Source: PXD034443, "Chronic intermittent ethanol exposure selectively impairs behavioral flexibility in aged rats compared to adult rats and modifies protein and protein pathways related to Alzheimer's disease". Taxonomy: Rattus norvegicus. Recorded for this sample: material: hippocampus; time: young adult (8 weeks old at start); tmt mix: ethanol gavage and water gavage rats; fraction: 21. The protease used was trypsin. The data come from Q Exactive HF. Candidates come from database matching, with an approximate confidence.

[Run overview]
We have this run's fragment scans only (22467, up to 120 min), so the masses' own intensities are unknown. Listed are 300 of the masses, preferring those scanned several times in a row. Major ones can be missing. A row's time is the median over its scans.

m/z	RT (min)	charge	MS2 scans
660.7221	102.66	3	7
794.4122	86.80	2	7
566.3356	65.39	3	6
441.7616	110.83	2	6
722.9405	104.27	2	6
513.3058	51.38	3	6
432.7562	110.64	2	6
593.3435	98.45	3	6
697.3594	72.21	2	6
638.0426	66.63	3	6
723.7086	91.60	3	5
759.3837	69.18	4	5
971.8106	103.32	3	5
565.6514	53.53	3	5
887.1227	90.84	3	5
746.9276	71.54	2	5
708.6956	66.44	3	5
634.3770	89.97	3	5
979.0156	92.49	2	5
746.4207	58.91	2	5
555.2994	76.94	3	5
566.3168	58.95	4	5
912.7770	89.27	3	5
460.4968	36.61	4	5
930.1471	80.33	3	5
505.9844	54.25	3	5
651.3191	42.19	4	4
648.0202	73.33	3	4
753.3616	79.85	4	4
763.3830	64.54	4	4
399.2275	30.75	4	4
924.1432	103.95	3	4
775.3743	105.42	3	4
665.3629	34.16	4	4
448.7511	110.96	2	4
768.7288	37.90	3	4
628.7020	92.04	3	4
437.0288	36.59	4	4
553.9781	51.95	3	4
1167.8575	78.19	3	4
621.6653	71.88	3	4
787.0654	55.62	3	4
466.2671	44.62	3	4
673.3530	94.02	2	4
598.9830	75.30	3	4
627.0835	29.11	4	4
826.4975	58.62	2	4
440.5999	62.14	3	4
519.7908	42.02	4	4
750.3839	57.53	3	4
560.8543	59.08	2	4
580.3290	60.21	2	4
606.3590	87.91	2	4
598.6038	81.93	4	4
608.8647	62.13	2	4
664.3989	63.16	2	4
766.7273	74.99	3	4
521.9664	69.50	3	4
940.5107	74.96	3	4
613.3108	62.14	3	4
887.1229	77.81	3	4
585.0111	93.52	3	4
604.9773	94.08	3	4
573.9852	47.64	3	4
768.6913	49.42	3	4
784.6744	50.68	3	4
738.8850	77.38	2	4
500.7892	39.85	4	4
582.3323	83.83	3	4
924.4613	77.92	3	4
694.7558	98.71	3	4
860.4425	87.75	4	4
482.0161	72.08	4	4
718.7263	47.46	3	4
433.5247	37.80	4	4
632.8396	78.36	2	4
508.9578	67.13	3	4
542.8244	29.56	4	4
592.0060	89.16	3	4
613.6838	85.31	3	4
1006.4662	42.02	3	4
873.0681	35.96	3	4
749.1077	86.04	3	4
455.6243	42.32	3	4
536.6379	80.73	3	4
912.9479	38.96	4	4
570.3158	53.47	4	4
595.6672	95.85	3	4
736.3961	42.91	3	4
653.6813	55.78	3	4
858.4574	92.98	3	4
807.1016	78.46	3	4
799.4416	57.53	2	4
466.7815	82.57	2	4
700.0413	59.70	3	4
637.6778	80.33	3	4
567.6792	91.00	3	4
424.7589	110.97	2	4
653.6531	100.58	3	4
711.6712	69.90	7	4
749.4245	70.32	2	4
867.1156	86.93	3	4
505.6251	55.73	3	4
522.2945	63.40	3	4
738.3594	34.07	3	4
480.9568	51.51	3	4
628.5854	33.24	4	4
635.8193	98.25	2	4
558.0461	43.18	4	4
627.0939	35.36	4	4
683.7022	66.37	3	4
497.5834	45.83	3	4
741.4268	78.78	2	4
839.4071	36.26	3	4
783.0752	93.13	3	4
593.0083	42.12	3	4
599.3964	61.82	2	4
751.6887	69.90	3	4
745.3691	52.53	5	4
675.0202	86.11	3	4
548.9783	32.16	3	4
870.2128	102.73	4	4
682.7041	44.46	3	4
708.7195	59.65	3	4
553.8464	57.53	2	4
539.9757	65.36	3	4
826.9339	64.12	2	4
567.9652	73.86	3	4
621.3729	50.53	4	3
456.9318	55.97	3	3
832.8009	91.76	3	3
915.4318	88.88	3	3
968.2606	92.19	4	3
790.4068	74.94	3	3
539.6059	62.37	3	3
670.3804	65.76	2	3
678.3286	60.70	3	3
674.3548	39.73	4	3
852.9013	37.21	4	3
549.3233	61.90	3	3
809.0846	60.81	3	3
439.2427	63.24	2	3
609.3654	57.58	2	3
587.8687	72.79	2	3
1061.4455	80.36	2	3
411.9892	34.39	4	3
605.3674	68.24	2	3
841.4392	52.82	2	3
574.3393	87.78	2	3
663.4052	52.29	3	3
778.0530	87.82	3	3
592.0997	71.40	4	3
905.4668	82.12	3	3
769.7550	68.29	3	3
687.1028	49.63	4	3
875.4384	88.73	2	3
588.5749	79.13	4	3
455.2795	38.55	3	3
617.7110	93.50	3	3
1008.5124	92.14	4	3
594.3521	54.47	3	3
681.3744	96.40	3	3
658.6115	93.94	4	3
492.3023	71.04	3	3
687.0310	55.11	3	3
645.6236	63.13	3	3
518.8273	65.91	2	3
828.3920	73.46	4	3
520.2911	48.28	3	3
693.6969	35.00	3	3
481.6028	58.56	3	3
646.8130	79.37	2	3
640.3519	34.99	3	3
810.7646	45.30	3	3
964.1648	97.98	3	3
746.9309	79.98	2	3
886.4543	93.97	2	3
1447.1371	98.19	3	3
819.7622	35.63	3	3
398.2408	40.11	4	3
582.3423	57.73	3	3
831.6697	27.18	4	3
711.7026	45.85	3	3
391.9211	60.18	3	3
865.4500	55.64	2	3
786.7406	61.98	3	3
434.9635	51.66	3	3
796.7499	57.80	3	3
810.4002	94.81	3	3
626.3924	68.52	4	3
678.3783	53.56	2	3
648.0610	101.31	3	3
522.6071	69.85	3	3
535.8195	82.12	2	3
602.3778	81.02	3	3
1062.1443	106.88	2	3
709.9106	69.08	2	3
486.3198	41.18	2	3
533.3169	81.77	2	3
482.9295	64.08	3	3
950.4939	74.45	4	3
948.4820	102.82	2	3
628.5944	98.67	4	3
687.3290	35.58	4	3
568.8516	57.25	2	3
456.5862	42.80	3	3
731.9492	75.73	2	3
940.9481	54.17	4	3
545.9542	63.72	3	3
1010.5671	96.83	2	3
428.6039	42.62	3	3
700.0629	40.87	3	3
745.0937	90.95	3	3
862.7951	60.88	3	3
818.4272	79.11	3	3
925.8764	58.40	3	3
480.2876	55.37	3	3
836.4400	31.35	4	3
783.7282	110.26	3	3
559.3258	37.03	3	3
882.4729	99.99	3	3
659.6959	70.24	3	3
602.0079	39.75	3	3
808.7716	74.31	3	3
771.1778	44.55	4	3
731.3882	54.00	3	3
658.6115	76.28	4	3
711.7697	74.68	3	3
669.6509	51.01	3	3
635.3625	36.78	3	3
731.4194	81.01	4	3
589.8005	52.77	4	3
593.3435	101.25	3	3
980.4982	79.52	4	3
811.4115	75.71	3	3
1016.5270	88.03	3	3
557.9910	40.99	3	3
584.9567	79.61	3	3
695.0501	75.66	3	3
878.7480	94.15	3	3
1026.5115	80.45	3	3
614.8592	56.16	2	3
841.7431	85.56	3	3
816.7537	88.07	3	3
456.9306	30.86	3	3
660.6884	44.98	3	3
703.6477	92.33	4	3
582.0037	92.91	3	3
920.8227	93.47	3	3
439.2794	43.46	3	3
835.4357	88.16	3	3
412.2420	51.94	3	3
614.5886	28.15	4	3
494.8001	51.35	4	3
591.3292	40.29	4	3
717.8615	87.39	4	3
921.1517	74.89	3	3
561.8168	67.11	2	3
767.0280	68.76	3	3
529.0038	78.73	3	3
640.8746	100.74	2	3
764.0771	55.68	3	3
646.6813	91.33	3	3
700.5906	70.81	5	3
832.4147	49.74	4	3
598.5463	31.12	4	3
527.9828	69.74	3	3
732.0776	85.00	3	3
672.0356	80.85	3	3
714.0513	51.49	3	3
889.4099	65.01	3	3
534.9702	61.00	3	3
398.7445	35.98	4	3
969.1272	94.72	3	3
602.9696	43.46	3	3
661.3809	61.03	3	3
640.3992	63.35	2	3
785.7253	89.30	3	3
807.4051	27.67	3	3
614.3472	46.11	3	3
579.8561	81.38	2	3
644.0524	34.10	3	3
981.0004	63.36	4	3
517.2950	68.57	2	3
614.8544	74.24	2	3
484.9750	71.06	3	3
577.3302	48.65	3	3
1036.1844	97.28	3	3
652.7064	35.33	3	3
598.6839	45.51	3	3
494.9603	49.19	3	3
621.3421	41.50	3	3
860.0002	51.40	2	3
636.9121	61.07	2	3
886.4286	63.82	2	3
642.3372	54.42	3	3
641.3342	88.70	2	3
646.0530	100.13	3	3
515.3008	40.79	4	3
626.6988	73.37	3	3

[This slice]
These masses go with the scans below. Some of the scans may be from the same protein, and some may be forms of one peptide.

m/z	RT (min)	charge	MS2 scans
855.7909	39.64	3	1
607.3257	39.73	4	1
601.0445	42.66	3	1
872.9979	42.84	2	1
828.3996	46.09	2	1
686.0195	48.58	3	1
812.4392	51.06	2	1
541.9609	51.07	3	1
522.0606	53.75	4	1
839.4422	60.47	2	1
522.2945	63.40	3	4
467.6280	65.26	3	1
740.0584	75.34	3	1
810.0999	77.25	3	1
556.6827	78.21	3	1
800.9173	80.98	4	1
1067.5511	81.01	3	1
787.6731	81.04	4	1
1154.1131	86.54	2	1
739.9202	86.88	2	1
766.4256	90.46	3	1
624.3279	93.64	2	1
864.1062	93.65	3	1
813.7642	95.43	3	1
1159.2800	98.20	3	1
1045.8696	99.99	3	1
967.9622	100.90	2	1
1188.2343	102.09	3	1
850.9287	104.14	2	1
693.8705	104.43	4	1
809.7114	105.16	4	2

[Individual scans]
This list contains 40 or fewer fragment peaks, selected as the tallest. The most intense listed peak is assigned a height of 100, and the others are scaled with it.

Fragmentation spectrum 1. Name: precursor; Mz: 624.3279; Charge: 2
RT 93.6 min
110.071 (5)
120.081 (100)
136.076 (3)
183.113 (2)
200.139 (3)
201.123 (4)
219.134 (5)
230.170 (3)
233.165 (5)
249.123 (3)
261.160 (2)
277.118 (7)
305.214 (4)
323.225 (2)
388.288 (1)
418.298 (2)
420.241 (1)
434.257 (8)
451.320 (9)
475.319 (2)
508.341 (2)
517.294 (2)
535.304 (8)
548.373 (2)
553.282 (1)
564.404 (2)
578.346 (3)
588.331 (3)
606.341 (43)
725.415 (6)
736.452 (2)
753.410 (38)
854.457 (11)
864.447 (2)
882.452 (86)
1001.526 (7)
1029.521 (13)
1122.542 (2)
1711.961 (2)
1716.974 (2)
Proposed peptide: [TMTpro]-ETAFEFLS
How sure: secure
Alternative assignments: n/a
Interpreted peaks: immonium F (120.081), y2-H2O+ (201.123), y2+ (219.134), internal FL-CO (233.165), internal FE-CO (249.123), internal FL (261.160), internal FE (277.118), intact tag (305.214), b1+ (434.257), b2-H2O+ (517.294), b2+ (535.304), a3+ (578.346), b3-H2O+ (588.331), b3+ (606.341), a4+ (725.415), b4+ (753.410), a5+ (854.457), b5-H2O+ (864.447), b5+ (882.452), a6+ (1001.526), b6+ (1029.521)

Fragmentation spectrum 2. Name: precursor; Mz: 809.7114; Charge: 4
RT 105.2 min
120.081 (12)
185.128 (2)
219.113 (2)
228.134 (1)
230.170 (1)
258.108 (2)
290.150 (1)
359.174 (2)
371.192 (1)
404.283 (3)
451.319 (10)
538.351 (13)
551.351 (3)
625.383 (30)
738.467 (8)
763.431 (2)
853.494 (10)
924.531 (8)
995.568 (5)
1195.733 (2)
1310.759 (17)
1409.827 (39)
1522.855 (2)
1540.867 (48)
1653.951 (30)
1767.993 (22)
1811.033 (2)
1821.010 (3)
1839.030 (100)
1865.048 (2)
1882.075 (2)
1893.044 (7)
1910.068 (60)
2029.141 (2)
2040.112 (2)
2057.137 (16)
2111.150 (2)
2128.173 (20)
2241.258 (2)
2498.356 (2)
Proposed peptide: [TMTpro]-VFPDK[TMTpro]DVMLNAAFALAADISSK[TMTpro]
How sure: secure
Alternative assignments: n/a
Interpreted peaks: immonium F (120.081), internal AL (185.128), internal AF (219.113), internal LN (228.134), internal AAD (258.108), internal AAF (290.150), internal MLN (359.174), internal LAAD (371.192), b1+ (404.283), y1+ (451.319), y2+ (538.351), b2+ (551.351), y3+ (625.383), y4+ (738.467), b4+ (763.431), y5+ (853.494), y6+ (924.531), y7+ (995.568), b5+ (1195.733), b6+ (1310.759), b7+ (1409.827), b8-H2O+ (1522.855), b8+ (1540.867), b9+ (1653.951), b10+ (1767.993), a11+ (1811.033), b11-H2O+ (1821.010), b11+ (1839.030), a12+ (1882.075), b12-NH3+ (1893.044), b12+ (1910.068), a13+ (2029.141), b13-NH3+ (2040.112), b13+ (2057.137), b14-NH3+ (2111.150), b14+ (2128.173), b15+ (2241.258), b18+ (2498.356)

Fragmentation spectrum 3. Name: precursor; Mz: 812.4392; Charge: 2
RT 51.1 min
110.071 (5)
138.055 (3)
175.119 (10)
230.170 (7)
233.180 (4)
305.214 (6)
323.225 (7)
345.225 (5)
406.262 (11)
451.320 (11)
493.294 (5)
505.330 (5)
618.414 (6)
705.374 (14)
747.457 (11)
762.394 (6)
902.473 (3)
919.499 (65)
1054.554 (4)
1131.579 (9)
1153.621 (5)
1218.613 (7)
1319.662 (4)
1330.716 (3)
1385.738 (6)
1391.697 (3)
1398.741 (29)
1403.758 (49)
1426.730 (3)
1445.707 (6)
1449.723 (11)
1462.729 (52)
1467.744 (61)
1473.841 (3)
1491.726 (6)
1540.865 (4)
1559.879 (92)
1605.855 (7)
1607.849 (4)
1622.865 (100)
Proposed peptide: [TMTpro]-TSPDGPYQVSLR
How sure: probable
Alternative assignments: n/a
Interpreted peaks: y1+ (175.119), intact tag (305.214), b1+ (406.262), b2+ (493.294), b4+ (705.374), b5+ (762.394), y8-NH3+ (902.473), y8+ (919.499), y10+ (1131.579), y11+ (1218.613)

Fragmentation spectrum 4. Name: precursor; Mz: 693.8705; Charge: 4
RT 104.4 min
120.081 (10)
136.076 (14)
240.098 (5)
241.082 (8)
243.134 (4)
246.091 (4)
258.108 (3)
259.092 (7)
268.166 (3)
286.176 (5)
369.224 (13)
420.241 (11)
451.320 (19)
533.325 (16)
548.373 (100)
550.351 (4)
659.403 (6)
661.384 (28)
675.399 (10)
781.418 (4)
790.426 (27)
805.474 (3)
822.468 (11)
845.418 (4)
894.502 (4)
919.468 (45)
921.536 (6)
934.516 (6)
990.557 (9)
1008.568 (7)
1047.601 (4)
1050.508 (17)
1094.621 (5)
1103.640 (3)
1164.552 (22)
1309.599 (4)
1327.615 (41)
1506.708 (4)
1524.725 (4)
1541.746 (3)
Proposed peptide: [TMTpro]-DLQEEMNYITAIIEEQPK[TMTpro]
How sure: secure
Alternative assignments: n/a
Interpreted peaks: immonium Y (136.076), internal QE-H2O (240.098), internal EE-H2O (241.082), internal IE (243.134), internal MN (246.091), internal QE (258.108), internal EE (259.092), internal ITA-H2O (268.166), internal ITA (286.176), b1+ (420.241), y1+ (451.320), b2+ (533.325), y2+ (548.373), y3-NH3+ (659.403), b3+ (661.384), b4+ (790.426), y4+ (805.474), b5+ (919.468), y5+ (934.516), y6+ (1047.601), b6+ (1050.508), b7+ (1164.552), b8-H2O+ (1309.599), b8+ (1327.615), b10-NH3+ (1524.725), b10+ (1541.746)
Further peaks fit a co-eluting peptide: [TMTpro]-LEQFVSILM[Oxidation]ESIPPR/3 at m/z 693.72, with y3+ (369.224), b3+ (675.399), b4+ (822.468), y7+ (845.418), b5+ (921.536), b6+ (1008.568)

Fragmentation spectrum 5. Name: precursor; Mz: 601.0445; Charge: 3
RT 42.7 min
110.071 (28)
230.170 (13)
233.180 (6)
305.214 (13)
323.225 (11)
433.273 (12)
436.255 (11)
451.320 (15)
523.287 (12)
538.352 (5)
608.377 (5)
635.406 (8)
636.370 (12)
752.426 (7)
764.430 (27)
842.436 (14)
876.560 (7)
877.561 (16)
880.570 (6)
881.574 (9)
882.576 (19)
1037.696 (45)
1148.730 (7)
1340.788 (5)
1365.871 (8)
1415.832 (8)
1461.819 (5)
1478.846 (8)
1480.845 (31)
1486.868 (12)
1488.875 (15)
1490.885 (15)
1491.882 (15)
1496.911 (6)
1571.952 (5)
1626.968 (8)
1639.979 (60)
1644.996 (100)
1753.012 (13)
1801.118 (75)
Proposed peptide: [TMTpro]-MSIQPGK[TMTpro]K[TMTpro]
How sure: secure
Alternative assignments: n/a
Interpreted peaks: intact tag (305.214), b1+ (436.255), y1+ (451.320), b2+ (523.287), a3+ (608.377), b3+ (636.370), b4+ (764.430), y4+ (1037.696), y5-NH3+ (1148.730), y7+ (1365.871), parent+ (1801.118)

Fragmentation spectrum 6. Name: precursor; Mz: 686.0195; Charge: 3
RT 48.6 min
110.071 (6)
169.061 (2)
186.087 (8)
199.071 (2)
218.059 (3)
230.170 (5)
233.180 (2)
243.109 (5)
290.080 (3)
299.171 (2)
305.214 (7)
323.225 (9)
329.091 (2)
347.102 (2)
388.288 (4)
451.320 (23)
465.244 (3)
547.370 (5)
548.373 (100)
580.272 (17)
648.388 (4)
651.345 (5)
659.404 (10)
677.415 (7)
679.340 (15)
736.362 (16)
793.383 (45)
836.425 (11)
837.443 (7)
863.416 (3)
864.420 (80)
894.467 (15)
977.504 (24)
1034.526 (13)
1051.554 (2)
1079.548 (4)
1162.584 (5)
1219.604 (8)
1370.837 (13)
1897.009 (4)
Proposed peptide: [TMTpro]-C[Carbamidomethyl]DVGGALGQGC[Carbamidomethyl]EPK[TMTpro]
How sure: secure
Alternative assignments: n/a
Interpreted peaks: internal GQ (186.087), internal GC[Carbamidomethyl] (218.059), internal GQG (243.109), internal C[Carbamidomethyl]E (290.080), internal LGQ (299.171), intact tag (305.214), internal GC[Carbamidomethyl]E-H2O (329.091), internal GC[Carbamidomethyl]E (347.102), y1+ (451.320), b1+ (465.244), y2+ (548.373), b2+ (580.272), a3+ (651.345), y3-H2O+ (659.404), y3+ (677.415), b3+ (679.340), b4+ (736.362), b5+ (793.383), a6+ (836.425), y4+ (837.443), b6+ (864.420), y5+ (894.467), b7+ (977.504), b8+ (1034.526), y7+ (1079.548), b9+ (1162.584), b10+ (1219.604)

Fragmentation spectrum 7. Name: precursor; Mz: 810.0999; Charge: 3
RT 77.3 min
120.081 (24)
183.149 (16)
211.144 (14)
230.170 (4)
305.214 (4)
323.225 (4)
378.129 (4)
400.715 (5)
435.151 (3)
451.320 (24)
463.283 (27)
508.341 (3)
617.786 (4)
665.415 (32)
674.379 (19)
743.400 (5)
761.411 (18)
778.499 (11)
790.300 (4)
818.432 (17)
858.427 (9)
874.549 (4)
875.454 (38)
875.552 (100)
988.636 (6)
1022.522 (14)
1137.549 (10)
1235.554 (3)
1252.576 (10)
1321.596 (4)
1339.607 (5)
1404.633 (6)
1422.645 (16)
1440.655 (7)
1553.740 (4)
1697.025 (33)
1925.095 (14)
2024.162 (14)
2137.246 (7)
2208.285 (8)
Proposed peptide: [TMTpro]-GTPNSGGFDDSTLPLVDK[TMTpro]
How sure: secure
Alternative assignments: n/a
Interpreted peaks: immonium F (120.081), internal LP-CO (183.149), internal LP (211.144), intact tag (305.214), internal FDD (378.129), internal GFDD (435.151), y1+ (451.320), b2+ (463.283), y3+ (665.415), b4+ (674.379), b5-H2O+ (743.400), b5+ (761.411), y4+ (778.499), b6+ (818.432), b7-NH3+ (858.427), b7+ (875.454), y5+ (875.552), y6+ (988.636), b8+ (1022.522), b9+ (1137.549), b10-NH3+ (1235.554), b10+ (1252.576), b11-H2O+ (1321.596), b11+ (1339.607), b12-H2O+ (1422.645), b12+ (1440.655), b13+ (1553.740)

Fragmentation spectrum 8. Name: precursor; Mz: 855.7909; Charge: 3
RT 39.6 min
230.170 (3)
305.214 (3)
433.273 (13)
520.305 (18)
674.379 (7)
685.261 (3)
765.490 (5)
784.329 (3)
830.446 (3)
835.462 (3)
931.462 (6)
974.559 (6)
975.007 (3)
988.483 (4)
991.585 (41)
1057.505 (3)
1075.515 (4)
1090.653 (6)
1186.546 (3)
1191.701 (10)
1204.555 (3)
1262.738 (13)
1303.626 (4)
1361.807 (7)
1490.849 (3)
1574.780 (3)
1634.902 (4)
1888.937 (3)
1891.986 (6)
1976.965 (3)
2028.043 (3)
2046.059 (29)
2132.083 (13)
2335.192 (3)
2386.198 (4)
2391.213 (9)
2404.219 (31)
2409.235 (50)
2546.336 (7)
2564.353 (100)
Proposed peptide: [TMTpro]-QSPGPC[Carbamidomethyl]GSEVATVPETGRK[TMTpro]
How sure: secure
Alternative assignments: n/a
Interpreted peaks: intact tag (305.214), b1+ (433.273), b2+ (520.305), b4+ (674.379), y4+ (765.490), b6+ (931.462), y6-NH3+ (974.559), y16++ (975.007), b7+ (988.483), y6+ (991.585), b8-H2O+ (1057.505), b8+ (1075.515), y7+ (1090.653), b9-H2O+ (1186.546), y8+ (1191.701), b9+ (1204.555), y9+ (1262.738), b10+ (1303.626), y10+ (1361.807), y11+ (1490.849), b13+ (1574.780), y13+ (1634.902), y15+ (1891.986), y17-H2O+ (2028.043), y17+ (2046.059)

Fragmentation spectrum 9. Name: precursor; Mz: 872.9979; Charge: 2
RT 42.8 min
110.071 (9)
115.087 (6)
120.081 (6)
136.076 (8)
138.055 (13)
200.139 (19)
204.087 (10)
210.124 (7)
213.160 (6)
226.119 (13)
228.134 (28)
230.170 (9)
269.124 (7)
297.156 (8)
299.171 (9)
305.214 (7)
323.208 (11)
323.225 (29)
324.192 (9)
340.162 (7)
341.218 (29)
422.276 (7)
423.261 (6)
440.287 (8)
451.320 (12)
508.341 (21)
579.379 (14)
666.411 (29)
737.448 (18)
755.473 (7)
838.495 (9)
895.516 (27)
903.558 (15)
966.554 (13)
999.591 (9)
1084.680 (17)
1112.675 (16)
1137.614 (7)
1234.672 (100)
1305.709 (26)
Proposed peptide: QVLVAPGNAGTASAGK[TMTpro]
How sure: secure
Alternative assignments: n/a
Interpreted peaks: a2+ (200.139), b2-H2O+ (210.124), internal VL (213.160), internal APG (226.119), b2+ (228.134), internal PGN (269.124), intact tag (305.214), b3-H2O+ (323.208), b3-NH3+ (324.192), internal APGN (340.162), b3+ (341.218), b4-H2O+ (422.276), b4-NH3+ (423.261), b4+ (440.287), y1+ (451.320), y2+ (508.341), y3+ (579.379), y4+ (666.411), y5+ (737.448), y6+ (838.495), y7+ (895.516), y8+ (966.554), y10+ (1137.614), y11+ (1234.672), y12+ (1305.709)

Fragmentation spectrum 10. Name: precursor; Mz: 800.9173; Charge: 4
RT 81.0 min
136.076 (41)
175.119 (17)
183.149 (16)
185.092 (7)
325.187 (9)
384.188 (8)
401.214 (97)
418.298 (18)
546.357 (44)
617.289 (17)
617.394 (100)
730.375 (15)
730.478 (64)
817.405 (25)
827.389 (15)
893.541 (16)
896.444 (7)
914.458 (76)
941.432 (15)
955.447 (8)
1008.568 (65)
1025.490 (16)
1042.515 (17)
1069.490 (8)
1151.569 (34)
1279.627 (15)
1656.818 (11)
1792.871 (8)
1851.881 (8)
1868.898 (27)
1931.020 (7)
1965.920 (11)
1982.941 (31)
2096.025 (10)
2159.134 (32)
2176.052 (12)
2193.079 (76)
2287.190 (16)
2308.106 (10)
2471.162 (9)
Proposed peptide: [TMTpro]-LQALYDPINPDRETLDQPSLTDPER
How sure: uncertain
Alternative assignments: [TMTpro]-IQALYDPINPDRETLDQPSLTDPER [uncertain]
I/L variants: identical fragment masses.
Interpreted peaks (top candidate): immonium Y (136.076), y1+ (175.119), internal PS (185.092), internal PIN (325.187), y3-NH3+ (384.188), y3+ (401.214), b1+ (418.298), b2+ (546.357), y5+ (617.289), b3+ (617.394), y6+ (730.375), b4+ (730.478), y7+ (817.405), b5+ (893.541), y8-H2O+ (896.444), y8+ (914.458), b6+ (1008.568), y9-NH3+ (1025.490), y9+ (1042.515), y14+ (1656.818), y16-NH3+ (1851.881), y16+ (1868.898), b14+ (1931.020), y17-NH3+ (1965.920), y17+ (1982.941), y18+ (2096.025), b16+ (2159.134), y19-NH3+ (2176.052), y19+ (2193.079), b17+ (2287.190), y20+ (2308.106), y21+ (2471.162)

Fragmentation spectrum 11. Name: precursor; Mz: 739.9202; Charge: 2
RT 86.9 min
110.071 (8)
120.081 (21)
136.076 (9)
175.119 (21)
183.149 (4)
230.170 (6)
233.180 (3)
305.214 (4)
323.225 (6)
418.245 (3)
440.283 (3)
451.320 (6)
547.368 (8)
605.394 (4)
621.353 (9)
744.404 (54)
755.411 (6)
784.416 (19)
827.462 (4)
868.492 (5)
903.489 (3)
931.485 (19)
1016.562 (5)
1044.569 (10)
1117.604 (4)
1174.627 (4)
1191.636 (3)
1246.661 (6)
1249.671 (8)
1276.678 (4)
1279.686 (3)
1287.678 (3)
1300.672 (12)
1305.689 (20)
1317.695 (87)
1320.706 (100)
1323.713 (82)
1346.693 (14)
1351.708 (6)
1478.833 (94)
Proposed peptide: [TMTpro]-GTSAYFLFLR
How sure: secure
Alternative assignments: n/a
Interpreted peaks: immonium F (120.081), immonium Y (136.076), y1+ (175.119), intact tag (305.214), y3-NH3+ (418.245), b4+ (621.353), b5+ (784.416), a6+ (903.489), b6+ (931.485), y8+ (1016.562), b7+ (1044.569), y9+ (1117.604), b8+ (1191.636), parent+ (1478.833)

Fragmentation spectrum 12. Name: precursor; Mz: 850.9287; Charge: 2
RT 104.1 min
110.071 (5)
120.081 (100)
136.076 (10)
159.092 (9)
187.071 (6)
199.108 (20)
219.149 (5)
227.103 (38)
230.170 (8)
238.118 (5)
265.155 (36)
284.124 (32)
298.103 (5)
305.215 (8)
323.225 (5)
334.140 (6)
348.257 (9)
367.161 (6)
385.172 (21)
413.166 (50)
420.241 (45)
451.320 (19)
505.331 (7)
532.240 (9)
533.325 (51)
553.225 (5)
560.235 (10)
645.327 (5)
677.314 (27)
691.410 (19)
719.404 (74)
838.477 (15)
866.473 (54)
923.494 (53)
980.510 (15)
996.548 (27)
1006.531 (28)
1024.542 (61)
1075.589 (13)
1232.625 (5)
Proposed peptide: [TMTpro]-DIWFGTPEGEFV
How sure: secure
Alternative assignments: n/a
Interpreted peaks: immonium F (120.081), immonium W (159.092), internal EG (187.071), internal TP (199.108), internal PE (227.103), y2+ (265.155), internal PEG (284.124), intact tag (305.215), internal GEF (334.140), internal GTPE (385.172), internal PEGE (413.166), b1+ (420.241), a2+ (505.331), b2+ (533.325), internal PEGEF (560.235), y6+ (677.314), a3+ (691.410), b3+ (719.404), a4+ (838.477), b4+ (866.473), b5+ (923.494), a6+ (996.548), b6-H2O+ (1006.531), b6+ (1024.542), b8-H2O+ (1232.625)

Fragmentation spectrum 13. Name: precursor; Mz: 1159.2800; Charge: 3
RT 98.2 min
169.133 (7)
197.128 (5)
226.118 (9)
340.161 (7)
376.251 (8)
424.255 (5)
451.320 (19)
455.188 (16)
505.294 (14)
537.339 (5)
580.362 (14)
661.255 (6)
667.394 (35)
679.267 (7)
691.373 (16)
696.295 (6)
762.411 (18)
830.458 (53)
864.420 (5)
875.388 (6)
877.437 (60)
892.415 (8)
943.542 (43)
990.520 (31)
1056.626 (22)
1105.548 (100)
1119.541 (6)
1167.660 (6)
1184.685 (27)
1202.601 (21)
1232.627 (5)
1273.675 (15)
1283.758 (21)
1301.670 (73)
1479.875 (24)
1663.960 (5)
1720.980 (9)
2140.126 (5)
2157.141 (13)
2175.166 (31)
Proposed peptide: [TMTpro]-AEWADIDPVPQNDGPSPVVQIIYSEK[TMTpro]
How sure: secure
Alternative assignments: n/a
Interpreted peaks: internal PV-CO (169.133), internal PV (197.128), internal PQ (226.118), internal PQN (340.161), b1+ (376.251), internal PVVQ (424.255), y1+ (451.320), internal PQND (455.188), b2+ (505.294), internal PVVQI (537.339), y2+ (580.362), y3+ (667.394), b3+ (691.373), b4+ (762.411), y4+ (830.458), b5+ (877.437), y5+ (943.542), b6+ (990.520), y6+ (1056.626), b7+ (1105.548), y7-NH3+ (1167.660), y7+ (1184.685), b8+ (1202.601), a9+ (1273.675), y8+ (1283.758), b9+ (1301.670), y10+ (1479.875), y12+ (1663.960), y13+ (1720.980), y17-H2O+ (2157.141), y17+ (2175.166)

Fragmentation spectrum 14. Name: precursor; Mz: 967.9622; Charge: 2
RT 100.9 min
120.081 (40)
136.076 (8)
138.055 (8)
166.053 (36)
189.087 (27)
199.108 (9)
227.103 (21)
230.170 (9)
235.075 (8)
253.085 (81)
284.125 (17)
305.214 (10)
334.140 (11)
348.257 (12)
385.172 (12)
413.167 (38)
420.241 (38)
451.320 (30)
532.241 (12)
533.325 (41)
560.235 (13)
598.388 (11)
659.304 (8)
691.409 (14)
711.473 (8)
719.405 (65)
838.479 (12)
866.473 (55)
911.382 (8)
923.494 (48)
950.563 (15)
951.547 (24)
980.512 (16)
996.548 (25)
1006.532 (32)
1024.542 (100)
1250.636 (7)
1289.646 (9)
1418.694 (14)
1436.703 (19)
Against scan 12, this peptide measures about 234.07 Da heavier. Recurring here: that scan's b1+, b2+, b3+, b4+, b5+ and b6+. Moved by the same mass: scan 12's y6+ to 911.382 (y8+ here).
Proposed peptide: [TMTpro]-DIWFGTPEGEFVSM[Oxidation]
How sure: secure
Alternative assignments: n/a
Interpreted peaks: immonium F (120.081), y1+ (166.053), y2-CH4SO+ (189.087), internal TP (199.108), internal PE (227.103), y2-H2O+ (235.075), y2+ (253.085), internal PEG (284.125), intact tag (305.214), y3-H2O+ (334.140), internal GTPE (385.172), internal PEGE (413.167), b1+ (420.241), b2+ (533.325), internal PEGEF (560.235), internal PEGEFV (659.304), a3+ (691.409), b3+ (719.405), a4+ (838.479), b4+ (866.473), y8+ (911.382), b5+ (923.494), a6+ (996.548), b6-H2O+ (1006.532), b6+ (1024.542), b8+ (1250.636), b9-H2O+ (1289.646), b10-H2O+ (1418.694), b10+ (1436.703)

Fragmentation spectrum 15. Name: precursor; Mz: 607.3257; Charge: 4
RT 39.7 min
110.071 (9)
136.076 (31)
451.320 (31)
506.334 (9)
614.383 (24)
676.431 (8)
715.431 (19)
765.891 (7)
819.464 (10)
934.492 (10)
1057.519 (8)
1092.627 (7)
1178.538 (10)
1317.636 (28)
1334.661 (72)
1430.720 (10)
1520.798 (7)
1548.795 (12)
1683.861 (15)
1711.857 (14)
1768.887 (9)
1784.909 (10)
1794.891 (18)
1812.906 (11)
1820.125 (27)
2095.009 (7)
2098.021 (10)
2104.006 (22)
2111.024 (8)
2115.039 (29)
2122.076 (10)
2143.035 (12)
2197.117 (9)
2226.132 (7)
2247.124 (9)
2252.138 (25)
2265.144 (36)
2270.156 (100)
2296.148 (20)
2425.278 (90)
Proposed peptide: [TMTpro]-SVGRDDREDITYTYK[TMTpro]
How sure: secure
Alternative assignments: n/a
Interpreted peaks: immonium Y (136.076), y1+ (451.320), y2+ (614.383), y3+ (715.431), b11-H2O++ (765.891), b5+ (819.464), b6+ (934.492), y6+ (1092.627), b9-NH3+ (1317.636), b9+ (1334.661), b10-NH3+ (1430.720), a11+ (1520.798), b11+ (1548.795), a12+ (1683.861), b12+ (1711.857), a13+ (1784.909), b13-H2O+ (1794.891), b13+ (1812.906)

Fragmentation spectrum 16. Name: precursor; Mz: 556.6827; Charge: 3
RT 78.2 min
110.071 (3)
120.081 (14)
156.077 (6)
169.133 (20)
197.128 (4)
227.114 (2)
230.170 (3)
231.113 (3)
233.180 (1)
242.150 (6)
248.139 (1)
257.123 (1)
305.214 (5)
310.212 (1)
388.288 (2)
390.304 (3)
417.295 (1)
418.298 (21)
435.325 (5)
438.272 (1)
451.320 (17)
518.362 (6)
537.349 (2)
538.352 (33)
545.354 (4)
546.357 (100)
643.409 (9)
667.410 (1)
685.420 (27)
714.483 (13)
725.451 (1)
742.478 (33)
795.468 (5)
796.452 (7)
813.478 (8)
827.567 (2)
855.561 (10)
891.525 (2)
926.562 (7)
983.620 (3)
Proposed peptide: [TMTpro]-LQPVLQFSK[TMTpro]
How sure: secure
Alternative assignments: n/a
Interpreted peaks: immonium F (120.081), internal PV-CO (169.133), internal PV (197.128), internal LQ (242.150), intact tag (305.214), internal PVL (310.212), a1+ (390.304), b1+ (418.298), internal QPVL (438.272), y1+ (451.320), a2+ (518.362), y2+ (538.352), b2+ (546.357), b3+ (643.409), y3-H2O+ (667.410), y3+ (685.420), a4+ (714.483), b4-NH3+ (725.451), b4+ (742.478), y4-H2O+ (795.468), y4-NH3+ (796.452), y4+ (813.478), a5+ (827.567), b5+ (855.561), y5+ (926.562), b6+ (983.620)

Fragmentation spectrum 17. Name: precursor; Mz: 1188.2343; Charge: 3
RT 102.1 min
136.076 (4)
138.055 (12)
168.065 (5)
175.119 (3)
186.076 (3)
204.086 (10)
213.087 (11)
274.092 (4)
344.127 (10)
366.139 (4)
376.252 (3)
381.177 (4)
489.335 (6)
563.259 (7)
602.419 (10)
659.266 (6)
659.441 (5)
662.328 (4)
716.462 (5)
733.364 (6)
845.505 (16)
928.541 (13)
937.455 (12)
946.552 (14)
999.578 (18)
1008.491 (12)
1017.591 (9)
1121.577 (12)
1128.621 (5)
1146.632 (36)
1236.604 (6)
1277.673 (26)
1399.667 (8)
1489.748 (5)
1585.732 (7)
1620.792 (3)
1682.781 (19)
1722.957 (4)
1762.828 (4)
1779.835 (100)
Proposed peptide: [TMTpro]-ALLGGETAEMPDMYPPGEYDLAGFAVGAMER
How sure: secure
Alternative assignments: n/a
Interpreted peaks: immonium Y (136.076), y1+ (175.119), internal PD (213.087), internal MPD (344.127), b1+ (376.252), internal PPGE (381.177), b2+ (489.335), y5+ (563.259), b3+ (602.419), internal PPGEYD (659.266), b4+ (659.441), y6+ (662.328), b5+ (716.462), y7+ (733.364), b6+ (845.505), b7-H2O+ (928.541), y9+ (937.455), b7+ (946.552), b8-H2O+ (999.578), y10+ (1008.491), b8+ (1017.591), y11+ (1121.577), b9-H2O+ (1128.621), b9+ (1146.632), y12+ (1236.604), b10+ (1277.673), y13+ (1399.667), b12+ (1489.748), y15+ (1585.732), b13+ (1620.792), y16+ (1682.781), y17+ (1779.835)

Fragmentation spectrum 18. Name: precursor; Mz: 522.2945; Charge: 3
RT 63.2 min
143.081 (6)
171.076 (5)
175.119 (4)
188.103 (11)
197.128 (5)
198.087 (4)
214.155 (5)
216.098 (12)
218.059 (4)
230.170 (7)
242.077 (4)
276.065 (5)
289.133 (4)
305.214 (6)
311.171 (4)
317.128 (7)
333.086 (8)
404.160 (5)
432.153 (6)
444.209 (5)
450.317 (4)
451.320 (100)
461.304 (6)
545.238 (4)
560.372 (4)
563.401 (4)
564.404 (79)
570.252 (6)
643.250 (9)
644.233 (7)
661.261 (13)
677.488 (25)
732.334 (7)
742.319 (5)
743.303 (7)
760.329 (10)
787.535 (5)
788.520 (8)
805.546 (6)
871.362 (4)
Proposed peptide: NTLDC[Carbamidomethyl]GVQILK[TMTpro]
How sure: secure
Alternative assignments: n/a
Interpreted peaks: a2+ (188.103), b2-H2O+ (198.087), b2+ (216.098), internal C[Carbamidomethyl]G (218.059), internal DC[Carbamidomethyl] (276.065), intact tag (305.214), b3-H2O+ (311.171), internal C[Carbamidomethyl]GV (317.128), internal DC[Carbamidomethyl]G (333.086), internal DC[Carbamidomethyl]GV (432.153), b4+ (444.209), y1+ (451.320), y2+ (564.404), b6-H2O+ (643.250), b6-NH3+ (644.233), b6+ (661.261), y3+ (677.488), a7+ (732.334), b7-H2O+ (742.319), b7-NH3+ (743.303), b7+ (760.329), y4-H2O+ (787.535), y4-NH3+ (788.520), y4+ (805.546), b8-NH3+ (871.362)

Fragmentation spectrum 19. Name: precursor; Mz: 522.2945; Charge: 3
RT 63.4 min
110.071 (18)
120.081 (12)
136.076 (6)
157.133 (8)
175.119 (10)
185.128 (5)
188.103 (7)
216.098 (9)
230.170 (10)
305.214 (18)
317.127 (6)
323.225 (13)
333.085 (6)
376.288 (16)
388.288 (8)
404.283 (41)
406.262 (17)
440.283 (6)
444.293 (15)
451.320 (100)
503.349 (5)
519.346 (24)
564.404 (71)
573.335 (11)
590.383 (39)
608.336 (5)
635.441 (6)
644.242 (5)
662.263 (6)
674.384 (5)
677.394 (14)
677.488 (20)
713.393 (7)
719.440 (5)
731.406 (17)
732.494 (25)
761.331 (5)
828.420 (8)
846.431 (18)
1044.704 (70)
The same precursor as scan 18 and at about the same time. The peaks in common include that scan's b2+, y1+, y2+ and y3+.
Proposed peptide: NTLDC[Carbamidomethyl]GVQILK[TMTpro]
How sure: favoured
Alternative assignments: n/a
Interpreted peaks: a2+ (188.103), b2+ (216.098), intact tag (305.214), internal C[Carbamidomethyl]GV (317.127), internal DC[Carbamidomethyl]G (333.085), y5-NH3++ (444.293), y1+ (451.320), y2+ (564.404), b6-NH3+ (644.242), y3+ (677.488)

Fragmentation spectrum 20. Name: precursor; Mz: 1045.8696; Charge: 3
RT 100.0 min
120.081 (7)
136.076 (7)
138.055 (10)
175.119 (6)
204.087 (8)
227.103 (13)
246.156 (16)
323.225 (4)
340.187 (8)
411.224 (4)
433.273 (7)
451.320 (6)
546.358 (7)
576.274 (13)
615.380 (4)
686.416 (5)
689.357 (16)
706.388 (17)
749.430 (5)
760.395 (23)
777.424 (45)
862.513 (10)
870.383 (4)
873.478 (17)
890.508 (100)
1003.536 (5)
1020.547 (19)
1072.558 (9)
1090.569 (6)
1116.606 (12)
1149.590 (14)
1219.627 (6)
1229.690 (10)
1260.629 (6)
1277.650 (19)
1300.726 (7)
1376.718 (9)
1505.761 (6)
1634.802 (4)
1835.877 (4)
Proposed peptide: [TMTpro]-QLC[Carbamidomethyl]AIPEIANSEEVQEFLALNTDAR
How sure: secure
Alternative assignments: n/a
Interpreted peaks: immonium F (120.081), y1+ (175.119), internal PE (227.103), y2+ (246.156), internal IPE (340.187), internal AIPE (411.224), b1+ (433.273), b2+ (546.358), y5+ (576.274), y6+ (689.357), b3+ (706.388), a4+ (749.430), y7+ (760.395), b4+ (777.424), a5+ (862.513), y8+ (873.478), b5+ (890.508), y9+ (1020.547), b7+ (1116.606), y10+ (1149.590), b8+ (1229.690), y11-NH3+ (1260.629), y11+ (1277.650), b9+ (1300.726), y12+ (1376.718), y13+ (1505.761), y14+ (1634.802), y16+ (1835.877)

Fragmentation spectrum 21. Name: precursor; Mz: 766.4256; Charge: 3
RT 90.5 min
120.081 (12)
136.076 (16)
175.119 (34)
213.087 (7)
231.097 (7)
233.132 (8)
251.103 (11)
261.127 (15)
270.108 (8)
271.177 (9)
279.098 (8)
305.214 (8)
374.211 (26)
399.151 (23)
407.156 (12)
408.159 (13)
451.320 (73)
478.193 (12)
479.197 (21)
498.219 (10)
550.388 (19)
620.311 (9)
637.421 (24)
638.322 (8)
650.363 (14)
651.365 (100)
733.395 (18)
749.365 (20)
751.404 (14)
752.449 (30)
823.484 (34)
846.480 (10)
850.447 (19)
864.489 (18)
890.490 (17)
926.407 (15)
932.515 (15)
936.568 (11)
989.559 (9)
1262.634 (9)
Proposed peptide: M[Oxidation]LIYTILPDGEVIADSVK[TMTpro]
How sure: secure
Alternative assignments: n/a
Interpreted peaks: immonium Y (136.076), internal PD (213.087), a2+ (233.132), b2+ (261.127), internal PDG (270.108), intact tag (305.214), b3+ (374.211), internal PDGE (399.151), y1+ (451.320), internal PDGEV (498.219), y2+ (550.388), b5-H2O+ (620.311), y3+ (637.421), b5+ (638.322), b6-H2O+ (733.395), b6+ (751.404), y4+ (752.449), y5+ (823.484), b7-H2O+ (846.480), b7+ (864.489), y6+ (936.568), b11+ (1262.634)

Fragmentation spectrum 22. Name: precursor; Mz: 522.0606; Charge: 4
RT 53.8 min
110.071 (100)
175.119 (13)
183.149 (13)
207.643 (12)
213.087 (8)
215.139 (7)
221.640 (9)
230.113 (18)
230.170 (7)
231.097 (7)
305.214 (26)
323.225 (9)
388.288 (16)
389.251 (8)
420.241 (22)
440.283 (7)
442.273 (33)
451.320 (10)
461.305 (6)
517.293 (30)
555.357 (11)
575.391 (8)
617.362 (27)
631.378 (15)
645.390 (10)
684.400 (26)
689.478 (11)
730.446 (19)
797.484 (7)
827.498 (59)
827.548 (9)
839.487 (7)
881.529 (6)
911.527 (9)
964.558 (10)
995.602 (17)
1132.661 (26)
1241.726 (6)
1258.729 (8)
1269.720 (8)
Proposed peptide: [TMTpro]-DPPPK[TMTpro]DPVIETIR
How sure: secure
Alternative assignments: n/a
Interpreted peaks: y1+ (175.119), intact tag (305.214), y3+ (389.251), b1+ (420.241), b2+ (517.293), y5+ (631.378), internal PK[TMTpro]D (645.390), y6+ (730.446), y7+ (827.498), b6+ (1258.729)

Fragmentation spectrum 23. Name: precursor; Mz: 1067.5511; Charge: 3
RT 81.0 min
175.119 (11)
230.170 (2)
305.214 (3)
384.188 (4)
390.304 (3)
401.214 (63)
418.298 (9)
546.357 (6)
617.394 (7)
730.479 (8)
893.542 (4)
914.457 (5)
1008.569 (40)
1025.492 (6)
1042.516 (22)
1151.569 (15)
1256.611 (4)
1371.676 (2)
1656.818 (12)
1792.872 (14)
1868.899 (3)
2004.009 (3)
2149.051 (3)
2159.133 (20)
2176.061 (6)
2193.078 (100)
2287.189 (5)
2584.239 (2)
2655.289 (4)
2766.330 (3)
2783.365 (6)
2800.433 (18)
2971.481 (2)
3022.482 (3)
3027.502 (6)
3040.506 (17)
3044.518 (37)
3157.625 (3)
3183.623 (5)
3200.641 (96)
Proposed peptide: [TMTpro]-LQALYDPINPDRETLDQPSLTDPER
How sure: uncertain
Alternative assignments: [TMTpro]-IQALYDPINPDRETLDQPSLTDPER [uncertain]
I/L variants: identical fragment masses.
Interpreted peaks (top candidate): y1+ (175.119), intact tag (305.214), y3-NH3+ (384.188), a1+ (390.304), y3+ (401.214), b1+ (418.298), b2+ (546.357), b3+ (617.394), b4+ (730.479), b5+ (893.542), y8+ (914.457), b6+ (1008.569), y9-NH3+ (1025.492), y9+ (1042.516), y12+ (1371.676), y14+ (1656.818), y16+ (1868.899), b16+ (2159.133), y19-NH3+ (2176.061), y19+ (2193.078), b17+ (2287.189), y22+ (2584.239), y23+ (2655.289), y24-NH3+ (2766.330), y24+ (2783.365), b22+ (2800.433), parent+ (3200.641)

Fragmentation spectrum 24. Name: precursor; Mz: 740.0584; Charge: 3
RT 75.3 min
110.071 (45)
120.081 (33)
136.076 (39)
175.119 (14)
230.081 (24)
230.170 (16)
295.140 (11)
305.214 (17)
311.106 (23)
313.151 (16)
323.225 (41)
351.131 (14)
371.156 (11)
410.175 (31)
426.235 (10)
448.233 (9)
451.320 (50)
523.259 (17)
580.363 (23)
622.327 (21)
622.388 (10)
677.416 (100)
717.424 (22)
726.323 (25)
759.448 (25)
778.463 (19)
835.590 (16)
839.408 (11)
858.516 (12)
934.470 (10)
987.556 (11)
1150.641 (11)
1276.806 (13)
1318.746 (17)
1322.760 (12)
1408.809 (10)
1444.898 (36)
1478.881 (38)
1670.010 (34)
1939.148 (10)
Proposed peptide: YM[Oxidation]VLVPSQLYTETPEK[TMTpro]
How sure: secure
Alternative assignments: n/a
Interpreted peaks: immonium Y (136.076), internal PSQ-H2O (295.140), intact tag (305.214), b2+ (311.106), internal PSQ (313.151), b3+ (410.175), internal PSQL (426.235), y1+ (451.320), b4+ (523.259), y2+ (580.363), b5+ (622.327), y3+ (677.416), y4+ (778.463), b8+ (934.470)

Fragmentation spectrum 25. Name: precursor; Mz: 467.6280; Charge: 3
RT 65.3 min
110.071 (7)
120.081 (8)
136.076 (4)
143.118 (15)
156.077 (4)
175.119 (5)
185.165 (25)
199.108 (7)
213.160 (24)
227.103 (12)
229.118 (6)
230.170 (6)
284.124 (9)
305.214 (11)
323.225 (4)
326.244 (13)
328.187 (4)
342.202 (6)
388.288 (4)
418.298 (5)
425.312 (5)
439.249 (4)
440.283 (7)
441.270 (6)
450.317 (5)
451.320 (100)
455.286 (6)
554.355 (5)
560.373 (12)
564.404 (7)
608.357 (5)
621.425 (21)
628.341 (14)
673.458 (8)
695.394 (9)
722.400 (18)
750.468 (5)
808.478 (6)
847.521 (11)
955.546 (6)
Proposed peptide: VLIVEPEGIK[TMTpro]
How sure: secure
Alternative assignments: n/a
Interpreted peaks: a2+ (185.165), internal EP-CO (199.108), b2+ (213.160), internal EP (227.103), internal VE (229.118), internal PEG (284.124), intact tag (305.214), b3+ (326.244), internal IVE (342.202), b4+ (425.312), y1+ (451.320), internal LIVE (455.286), b5+ (554.355), y2+ (564.404), y3+ (621.425), y4+ (750.468), y5+ (847.521)

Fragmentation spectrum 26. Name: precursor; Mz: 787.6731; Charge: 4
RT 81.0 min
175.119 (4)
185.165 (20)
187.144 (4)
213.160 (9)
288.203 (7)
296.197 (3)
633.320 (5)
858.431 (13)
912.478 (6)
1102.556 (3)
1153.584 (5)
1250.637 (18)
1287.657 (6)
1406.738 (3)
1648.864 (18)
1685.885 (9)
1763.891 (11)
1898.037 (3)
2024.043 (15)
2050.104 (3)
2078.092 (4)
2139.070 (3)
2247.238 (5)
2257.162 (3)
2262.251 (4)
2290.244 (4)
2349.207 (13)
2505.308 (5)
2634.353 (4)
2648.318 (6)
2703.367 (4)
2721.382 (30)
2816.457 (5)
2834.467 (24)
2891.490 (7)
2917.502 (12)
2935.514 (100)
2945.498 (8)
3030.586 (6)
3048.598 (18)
Proposed peptide: VLTLSERPLDFLDLERPPPTPQSEEIR
How sure: secure
Alternative assignments: n/a
Interpreted peaks: y1+ (175.119), a2+ (185.165), b2+ (213.160), y2+ (288.203), b3-H2O+ (296.197), y5+ (633.320), y7+ (858.431), y10+ (1153.584), y11+ (1250.637), y12+ (1406.738), y14+ (1648.864), y15+ (1763.891), b16+ (1898.037), y17+ (2024.043), y18+ (2139.070), a20+ (2262.251), b20+ (2290.244), y20+ (2349.207), y21+ (2505.308), y22+ (2634.353), y23-H2O+ (2703.367), y23+ (2721.382), y24-H2O+ (2816.457), y24+ (2834.467), y25-H2O+ (2917.502), y25+ (2935.514), y26-H2O+ (3030.586), y26+ (3048.598)

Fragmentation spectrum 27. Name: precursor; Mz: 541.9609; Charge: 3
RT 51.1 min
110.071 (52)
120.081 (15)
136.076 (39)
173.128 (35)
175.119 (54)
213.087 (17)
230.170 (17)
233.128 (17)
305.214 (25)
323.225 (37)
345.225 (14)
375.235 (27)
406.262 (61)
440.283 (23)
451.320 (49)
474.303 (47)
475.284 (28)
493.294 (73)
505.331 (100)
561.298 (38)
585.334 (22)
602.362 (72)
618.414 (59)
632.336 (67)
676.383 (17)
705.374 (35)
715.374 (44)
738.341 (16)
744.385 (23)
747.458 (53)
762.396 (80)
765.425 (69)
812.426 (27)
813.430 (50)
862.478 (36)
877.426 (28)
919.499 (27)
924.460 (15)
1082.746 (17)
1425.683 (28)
Same neutral mass as scan 3, at another charge and at about the same time. The peaks in common include that scan's b1+, b2+, b4+, b5+, y1+ and y8+.
Proposed peptide: [TMTpro]-TSPDGPYQVSLR
How sure: secure
Alternative assignments: n/a
Interpreted peaks: immonium Y (136.076), y1+ (175.119), internal PD (213.087), intact tag (305.214), y3+ (375.235), b1+ (406.262), y4+ (474.303), b2-H2O+ (475.284), b2+ (493.294), y5-NH3+ (585.334), y5+ (602.362), b4+ (705.374), b5-H2O+ (744.385), b5+ (762.396), y6+ (765.425), y7+ (862.478), y8+ (919.499)

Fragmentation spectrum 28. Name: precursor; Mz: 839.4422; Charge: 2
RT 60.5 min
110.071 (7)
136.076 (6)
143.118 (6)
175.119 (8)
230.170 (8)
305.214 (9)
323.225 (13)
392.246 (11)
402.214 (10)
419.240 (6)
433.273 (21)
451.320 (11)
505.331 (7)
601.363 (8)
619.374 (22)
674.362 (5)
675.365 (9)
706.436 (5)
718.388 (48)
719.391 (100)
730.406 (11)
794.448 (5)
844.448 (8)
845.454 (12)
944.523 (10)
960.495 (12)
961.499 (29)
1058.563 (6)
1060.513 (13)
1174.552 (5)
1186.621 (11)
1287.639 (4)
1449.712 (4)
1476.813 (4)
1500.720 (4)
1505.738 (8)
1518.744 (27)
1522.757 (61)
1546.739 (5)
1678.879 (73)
Proposed peptide: [TMTpro]-SLNPEDPTTPFR
How sure: secure
Alternative assignments: n/a
Interpreted peaks: y1+ (175.119), intact tag (305.214), b1+ (392.246), y3-NH3+ (402.214), y3+ (419.240), b2+ (505.331), b3-H2O+ (601.363), b3+ (619.374), y6+ (718.388), b6+ (960.495)

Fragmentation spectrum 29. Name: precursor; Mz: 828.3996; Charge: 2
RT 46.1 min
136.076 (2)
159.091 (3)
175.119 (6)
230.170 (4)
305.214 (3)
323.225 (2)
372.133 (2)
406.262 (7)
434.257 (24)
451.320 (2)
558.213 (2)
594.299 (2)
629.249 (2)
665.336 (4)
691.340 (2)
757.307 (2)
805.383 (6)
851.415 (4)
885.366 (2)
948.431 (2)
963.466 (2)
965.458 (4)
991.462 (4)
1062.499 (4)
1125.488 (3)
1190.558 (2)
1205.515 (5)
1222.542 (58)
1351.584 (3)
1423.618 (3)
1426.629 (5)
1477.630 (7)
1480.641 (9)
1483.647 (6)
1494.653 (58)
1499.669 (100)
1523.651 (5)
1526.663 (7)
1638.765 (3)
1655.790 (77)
Proposed peptide: [TMTpro]-EPC[Carbamidomethyl]NWAQQYR
How sure: secure
Alternative assignments: n/a
Interpreted peaks: immonium Y (136.076), immonium W (159.091), y1+ (175.119), intact tag (305.214), internal PC[Carbamidomethyl]N (372.133), a1+ (406.262), b1+ (434.257), internal PC[Carbamidomethyl]NW (558.213), y4+ (594.299), internal PC[Carbamidomethyl]NWA (629.249), y5+ (665.336), b3+ (691.340), internal PC[Carbamidomethyl]NWAQ (757.307), b4+ (805.383), y6+ (851.415), y7-NH3+ (948.431), a5+ (963.466), y7+ (965.458), b5+ (991.462), b6+ (1062.499), y8+ (1125.488), b7+ (1190.558), y9-NH3+ (1205.515), y9+ (1222.542), parent+ (1655.790)

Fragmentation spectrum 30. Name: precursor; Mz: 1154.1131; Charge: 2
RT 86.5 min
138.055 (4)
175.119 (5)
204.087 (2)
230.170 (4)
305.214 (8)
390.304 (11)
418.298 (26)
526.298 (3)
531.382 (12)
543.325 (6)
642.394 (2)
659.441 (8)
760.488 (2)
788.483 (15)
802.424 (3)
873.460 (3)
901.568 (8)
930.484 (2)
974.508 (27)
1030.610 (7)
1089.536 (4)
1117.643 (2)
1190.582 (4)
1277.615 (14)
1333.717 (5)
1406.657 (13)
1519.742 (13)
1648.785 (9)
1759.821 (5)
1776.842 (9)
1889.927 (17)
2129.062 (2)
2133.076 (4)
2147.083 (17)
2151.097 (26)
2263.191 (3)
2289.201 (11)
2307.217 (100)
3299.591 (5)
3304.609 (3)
Proposed peptide: [TMTpro]-ILQEIESTDTAC[Carbamidomethyl]VGPTLR
How sure: secure
Alternative assignments: n/a
Interpreted peaks: y1+ (175.119), intact tag (305.214), a1+ (390.304), b1+ (418.298), y5-NH3+ (526.298), b2+ (531.382), y5+ (543.325), y6+ (642.394), b3+ (659.441), a4+ (760.488), b4+ (788.483), y7+ (802.424), y8+ (873.460), b5+ (901.568), y9+ (974.508), b6+ (1030.610), y10+ (1089.536), b7+ (1117.643), y11+ (1190.582), y12+ (1277.615), b9+ (1333.717), y13+ (1406.657), y14+ (1519.742), y15+ (1648.785), y16-NH3+ (1759.821), y16+ (1776.842), y17+ (1889.927), parent+ (2307.217)

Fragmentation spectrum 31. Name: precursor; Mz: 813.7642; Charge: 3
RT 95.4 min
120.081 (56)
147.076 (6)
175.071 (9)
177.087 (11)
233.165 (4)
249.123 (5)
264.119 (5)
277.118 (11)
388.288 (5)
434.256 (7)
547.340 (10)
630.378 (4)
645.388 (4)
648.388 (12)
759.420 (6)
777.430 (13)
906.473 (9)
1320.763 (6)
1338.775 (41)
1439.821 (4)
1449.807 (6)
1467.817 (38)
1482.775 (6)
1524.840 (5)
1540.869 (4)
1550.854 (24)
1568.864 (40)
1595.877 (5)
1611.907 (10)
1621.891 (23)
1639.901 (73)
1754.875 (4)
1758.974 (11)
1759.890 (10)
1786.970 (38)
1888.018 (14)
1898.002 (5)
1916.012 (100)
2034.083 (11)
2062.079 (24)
Proposed peptide: [TMTpro]-ELTEEK[TMTpro]ETAFEFLSSA
How sure: secure
Alternative assignments: n/a
Interpreted peaks: immonium F (120.081), internal SS-CO (147.076), internal SS (175.071), y2+ (177.087), internal FE-CO (249.123), y3+ (264.119), internal FE (277.118), b1+ (434.256), b2+ (547.340), b3-H2O+ (630.378), b3+ (648.388), b4-H2O+ (759.420), b4+ (777.430), b5+ (906.473), b6-H2O+ (1320.763), b6+ (1338.775), a7+ (1439.821), b7-H2O+ (1449.807), b7+ (1467.817), a8+ (1540.869), b8-H2O+ (1550.854), b8+ (1568.864), a9+ (1611.907), b9-H2O+ (1621.891), b9+ (1639.901), a10+ (1758.974), b10+ (1786.970), a11+ (1888.018), b11-H2O+ (1898.002), b11+ (1916.012)

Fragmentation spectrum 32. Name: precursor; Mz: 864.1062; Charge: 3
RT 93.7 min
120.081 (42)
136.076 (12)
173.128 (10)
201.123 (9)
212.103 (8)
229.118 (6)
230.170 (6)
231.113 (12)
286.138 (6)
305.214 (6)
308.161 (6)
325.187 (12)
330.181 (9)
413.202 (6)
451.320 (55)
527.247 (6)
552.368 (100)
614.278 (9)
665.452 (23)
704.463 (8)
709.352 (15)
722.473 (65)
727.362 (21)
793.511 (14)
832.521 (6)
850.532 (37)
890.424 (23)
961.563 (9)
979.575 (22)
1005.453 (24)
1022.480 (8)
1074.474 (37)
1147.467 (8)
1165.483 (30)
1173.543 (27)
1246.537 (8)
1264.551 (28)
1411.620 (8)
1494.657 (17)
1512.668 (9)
Proposed peptide: NPLSDSLYDC[Carbamidomethyl]VFTVEGAGLTK[TMTpro]
How sure: probable
Alternative assignments: n/a
Interpreted peaks: immonium F (120.081), immonium Y (136.076), internal LS-CO (173.128), internal LS (201.123), b2+ (212.103), internal VE (229.118), internal VEG (286.138), intact tag (305.214), b3-NH3+ (308.161), b3+ (325.187), internal PLSD (413.202), y1+ (451.320), b5+ (527.247), y2+ (552.368), b6+ (614.278), y3+ (665.452), y4-H2O+ (704.463), b7-H2O+ (709.352), y4+ (722.473), b7+ (727.362), y5+ (793.511), y6-H2O+ (832.521), y6+ (850.532), b8+ (890.424), y7-H2O+ (961.563), y7+ (979.575), b9+ (1005.453), b10-H2O+ (1147.467), b10+ (1165.483), b11-H2O+ (1246.537), b11+ (1264.551), b12+ (1411.620), b13-H2O+ (1494.657), b13+ (1512.668)

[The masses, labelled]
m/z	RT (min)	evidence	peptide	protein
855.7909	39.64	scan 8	[TMTpro]-QSPGPC[Carbamidomethyl]GSEVATVPETGRK[TMTpro]	A1i3
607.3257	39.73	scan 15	[TMTpro]-SVGRDDREDITYTYK[TMTpro]	Tgm2
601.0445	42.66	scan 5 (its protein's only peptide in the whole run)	[TMTpro]-MSIQPGK[TMTpro]K[TMTpro]	Hecw2 (rests on one peptide)
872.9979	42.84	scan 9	QVLVAPGNAGTASAGK[TMTpro]	Gart
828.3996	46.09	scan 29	[TMTpro]-EPC[Carbamidomethyl]NWAQQYR	Tmem143
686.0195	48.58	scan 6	[TMTpro]-C[Carbamidomethyl]DVGGALGQGC[Carbamidomethyl]EPK[TMTpro]	Lama5
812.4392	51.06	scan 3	[TMTpro]-TSPDGPYQVSLR	Lama5
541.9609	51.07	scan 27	[TMTpro]-TSPDGPYQVSLR	Lama5
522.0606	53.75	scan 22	[TMTpro]-DPPPK[TMTpro]DPVIETIR	A1i3 (or a close relative)
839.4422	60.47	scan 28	[TMTpro]-SLNPEDPTTPFR	Plxnb1
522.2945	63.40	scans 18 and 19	NTLDC[Carbamidomethyl]GVQILK[TMTpro]	Slc25a1
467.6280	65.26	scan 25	VLIVEPEGIK[TMTpro]	A1i3 (or a close relative)
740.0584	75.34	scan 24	YM[Oxidation]VLVPSQLYTETPEK[TMTpro]	A1i3 (or a close relative)
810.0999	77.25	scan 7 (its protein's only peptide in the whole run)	[TMTpro]-GTPNSGGFDDSTLPLVDK[TMTpro]	Arvcf (rests on one peptide)
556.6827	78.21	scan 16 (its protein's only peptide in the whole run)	[TMTpro]-LQPVLQFSK[TMTpro]	Spast (rests on one peptide)
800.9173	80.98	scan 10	[TMTpro]-LQALYDPINPDRETLDQPSLTDPER (I or L uncertain)	Tmem143
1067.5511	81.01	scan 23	[TMTpro]-LQALYDPINPDRETLDQPSLTDPER (I or L uncertain)	Tmem143
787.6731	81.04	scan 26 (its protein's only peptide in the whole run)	VLTLSERPLDFLDLERPPPTPQSEEIR	Mff (rests on one peptide)
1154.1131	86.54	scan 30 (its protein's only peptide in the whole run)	[TMTpro]-ILQEIESTDTAC[Carbamidomethyl]VGPTLR	Exoc6 (rests on one peptide)
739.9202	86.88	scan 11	[TMTpro]-GTSAYFLFLR	Plxnb1
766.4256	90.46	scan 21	M[Oxidation]LIYTILPDGEVIADSVK[TMTpro]	A1i3 (or a close relative)
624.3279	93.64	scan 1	[TMTpro]-ETAFEFLS	Mdh1
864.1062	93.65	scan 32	NPLSDSLYDC[Carbamidomethyl]VFTVEGAGLTK[TMTpro]	Tgm2
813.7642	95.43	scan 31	[TMTpro]-ELTEEK[TMTpro]ETAFEFLSSA	Mdh1
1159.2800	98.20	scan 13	[TMTpro]-AEWADIDPVPQNDGPSPVVQIIYSEK[TMTpro]	Fnta
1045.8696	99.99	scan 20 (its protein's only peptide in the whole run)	[TMTpro]-QLC[Carbamidomethyl]AIPEIANSEEVQEFLALNTDAR	Snx19 (rests on one peptide)
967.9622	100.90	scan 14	[TMTpro]-DIWFGTPEGEFVSM[Oxidation]	Mdh1
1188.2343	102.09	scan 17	[TMTpro]-ALLGGETAEMPDMYPPGEYDLAGFAVGAMER	Gart
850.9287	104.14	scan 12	[TMTpro]-DIWFGTPEGEFV	Mdh1
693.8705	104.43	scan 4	[TMTpro]-DLQEEMNYITAIIEEQPK[TMTpro]	Fnta
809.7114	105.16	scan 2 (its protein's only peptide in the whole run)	[TMTpro]-VFPDK[TMTpro]DVMLNAAFALAADISSK[TMTpro]	Ech1 (rests on one peptide)

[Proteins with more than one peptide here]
- Scans 1, 12, 14 and 31: 4 peptides of Malate dehydrogenase, cytoplasmic (Mdh1, O88989). These scans cover residues 256-269 and 319-334 of its 334 residues.
- Scans 3, 6 and 27: 2 peptides of Laminin subunit alpha-5 (Lama5, F1MAN8). These scans cover residues 835-848 and 3166-3177 of its 3713 residues.
- Scans 4 and 13: 2 peptides of Protein farnesyltransferase/geranylgeranyltransferase type-1 subunit alpha (Fnta, Q5RKJ4). These scans cover residues 104-129 and 181-198 of its 411 residues.
- Scans 8, 21, 22, 24 and 25: 5 peptides of Alpha-1-inhibitor 3 (A1i3, P14046). These scans cover residues 31-46, 540-557, 723-735, 881-899 and 905-914 of its 1477 residues. 4 of the peptides could also come from a close relative.
- Scans 9 and 17: 2 peptides of Trifunctional purine biosynthetic protein adenosine-3 (Gart, A6JLG8). These scans cover residues 29-44 and 565-595 of its 1010 residues.
- Scans 10, 23 and 29: 2 peptides of Transmembrane protein 143 (Tmem143, D3ZSD8). These scans cover residues 59-68 and 119-143 of its 458 residues.
- Scans 11 and 28: 2 peptides of Plexin-B1 (Plxnb1, D3ZDX5). These scans cover residues 225-234 and 1368-1379 of its 2121 residues.
- Scans 15 and 32: 2 peptides of Protein-glutamine gamma-glutamyltransferase 2 (Tgm2, Q9WVJ6). These scans cover residues 430-444 and 610-630 of its 686 residues.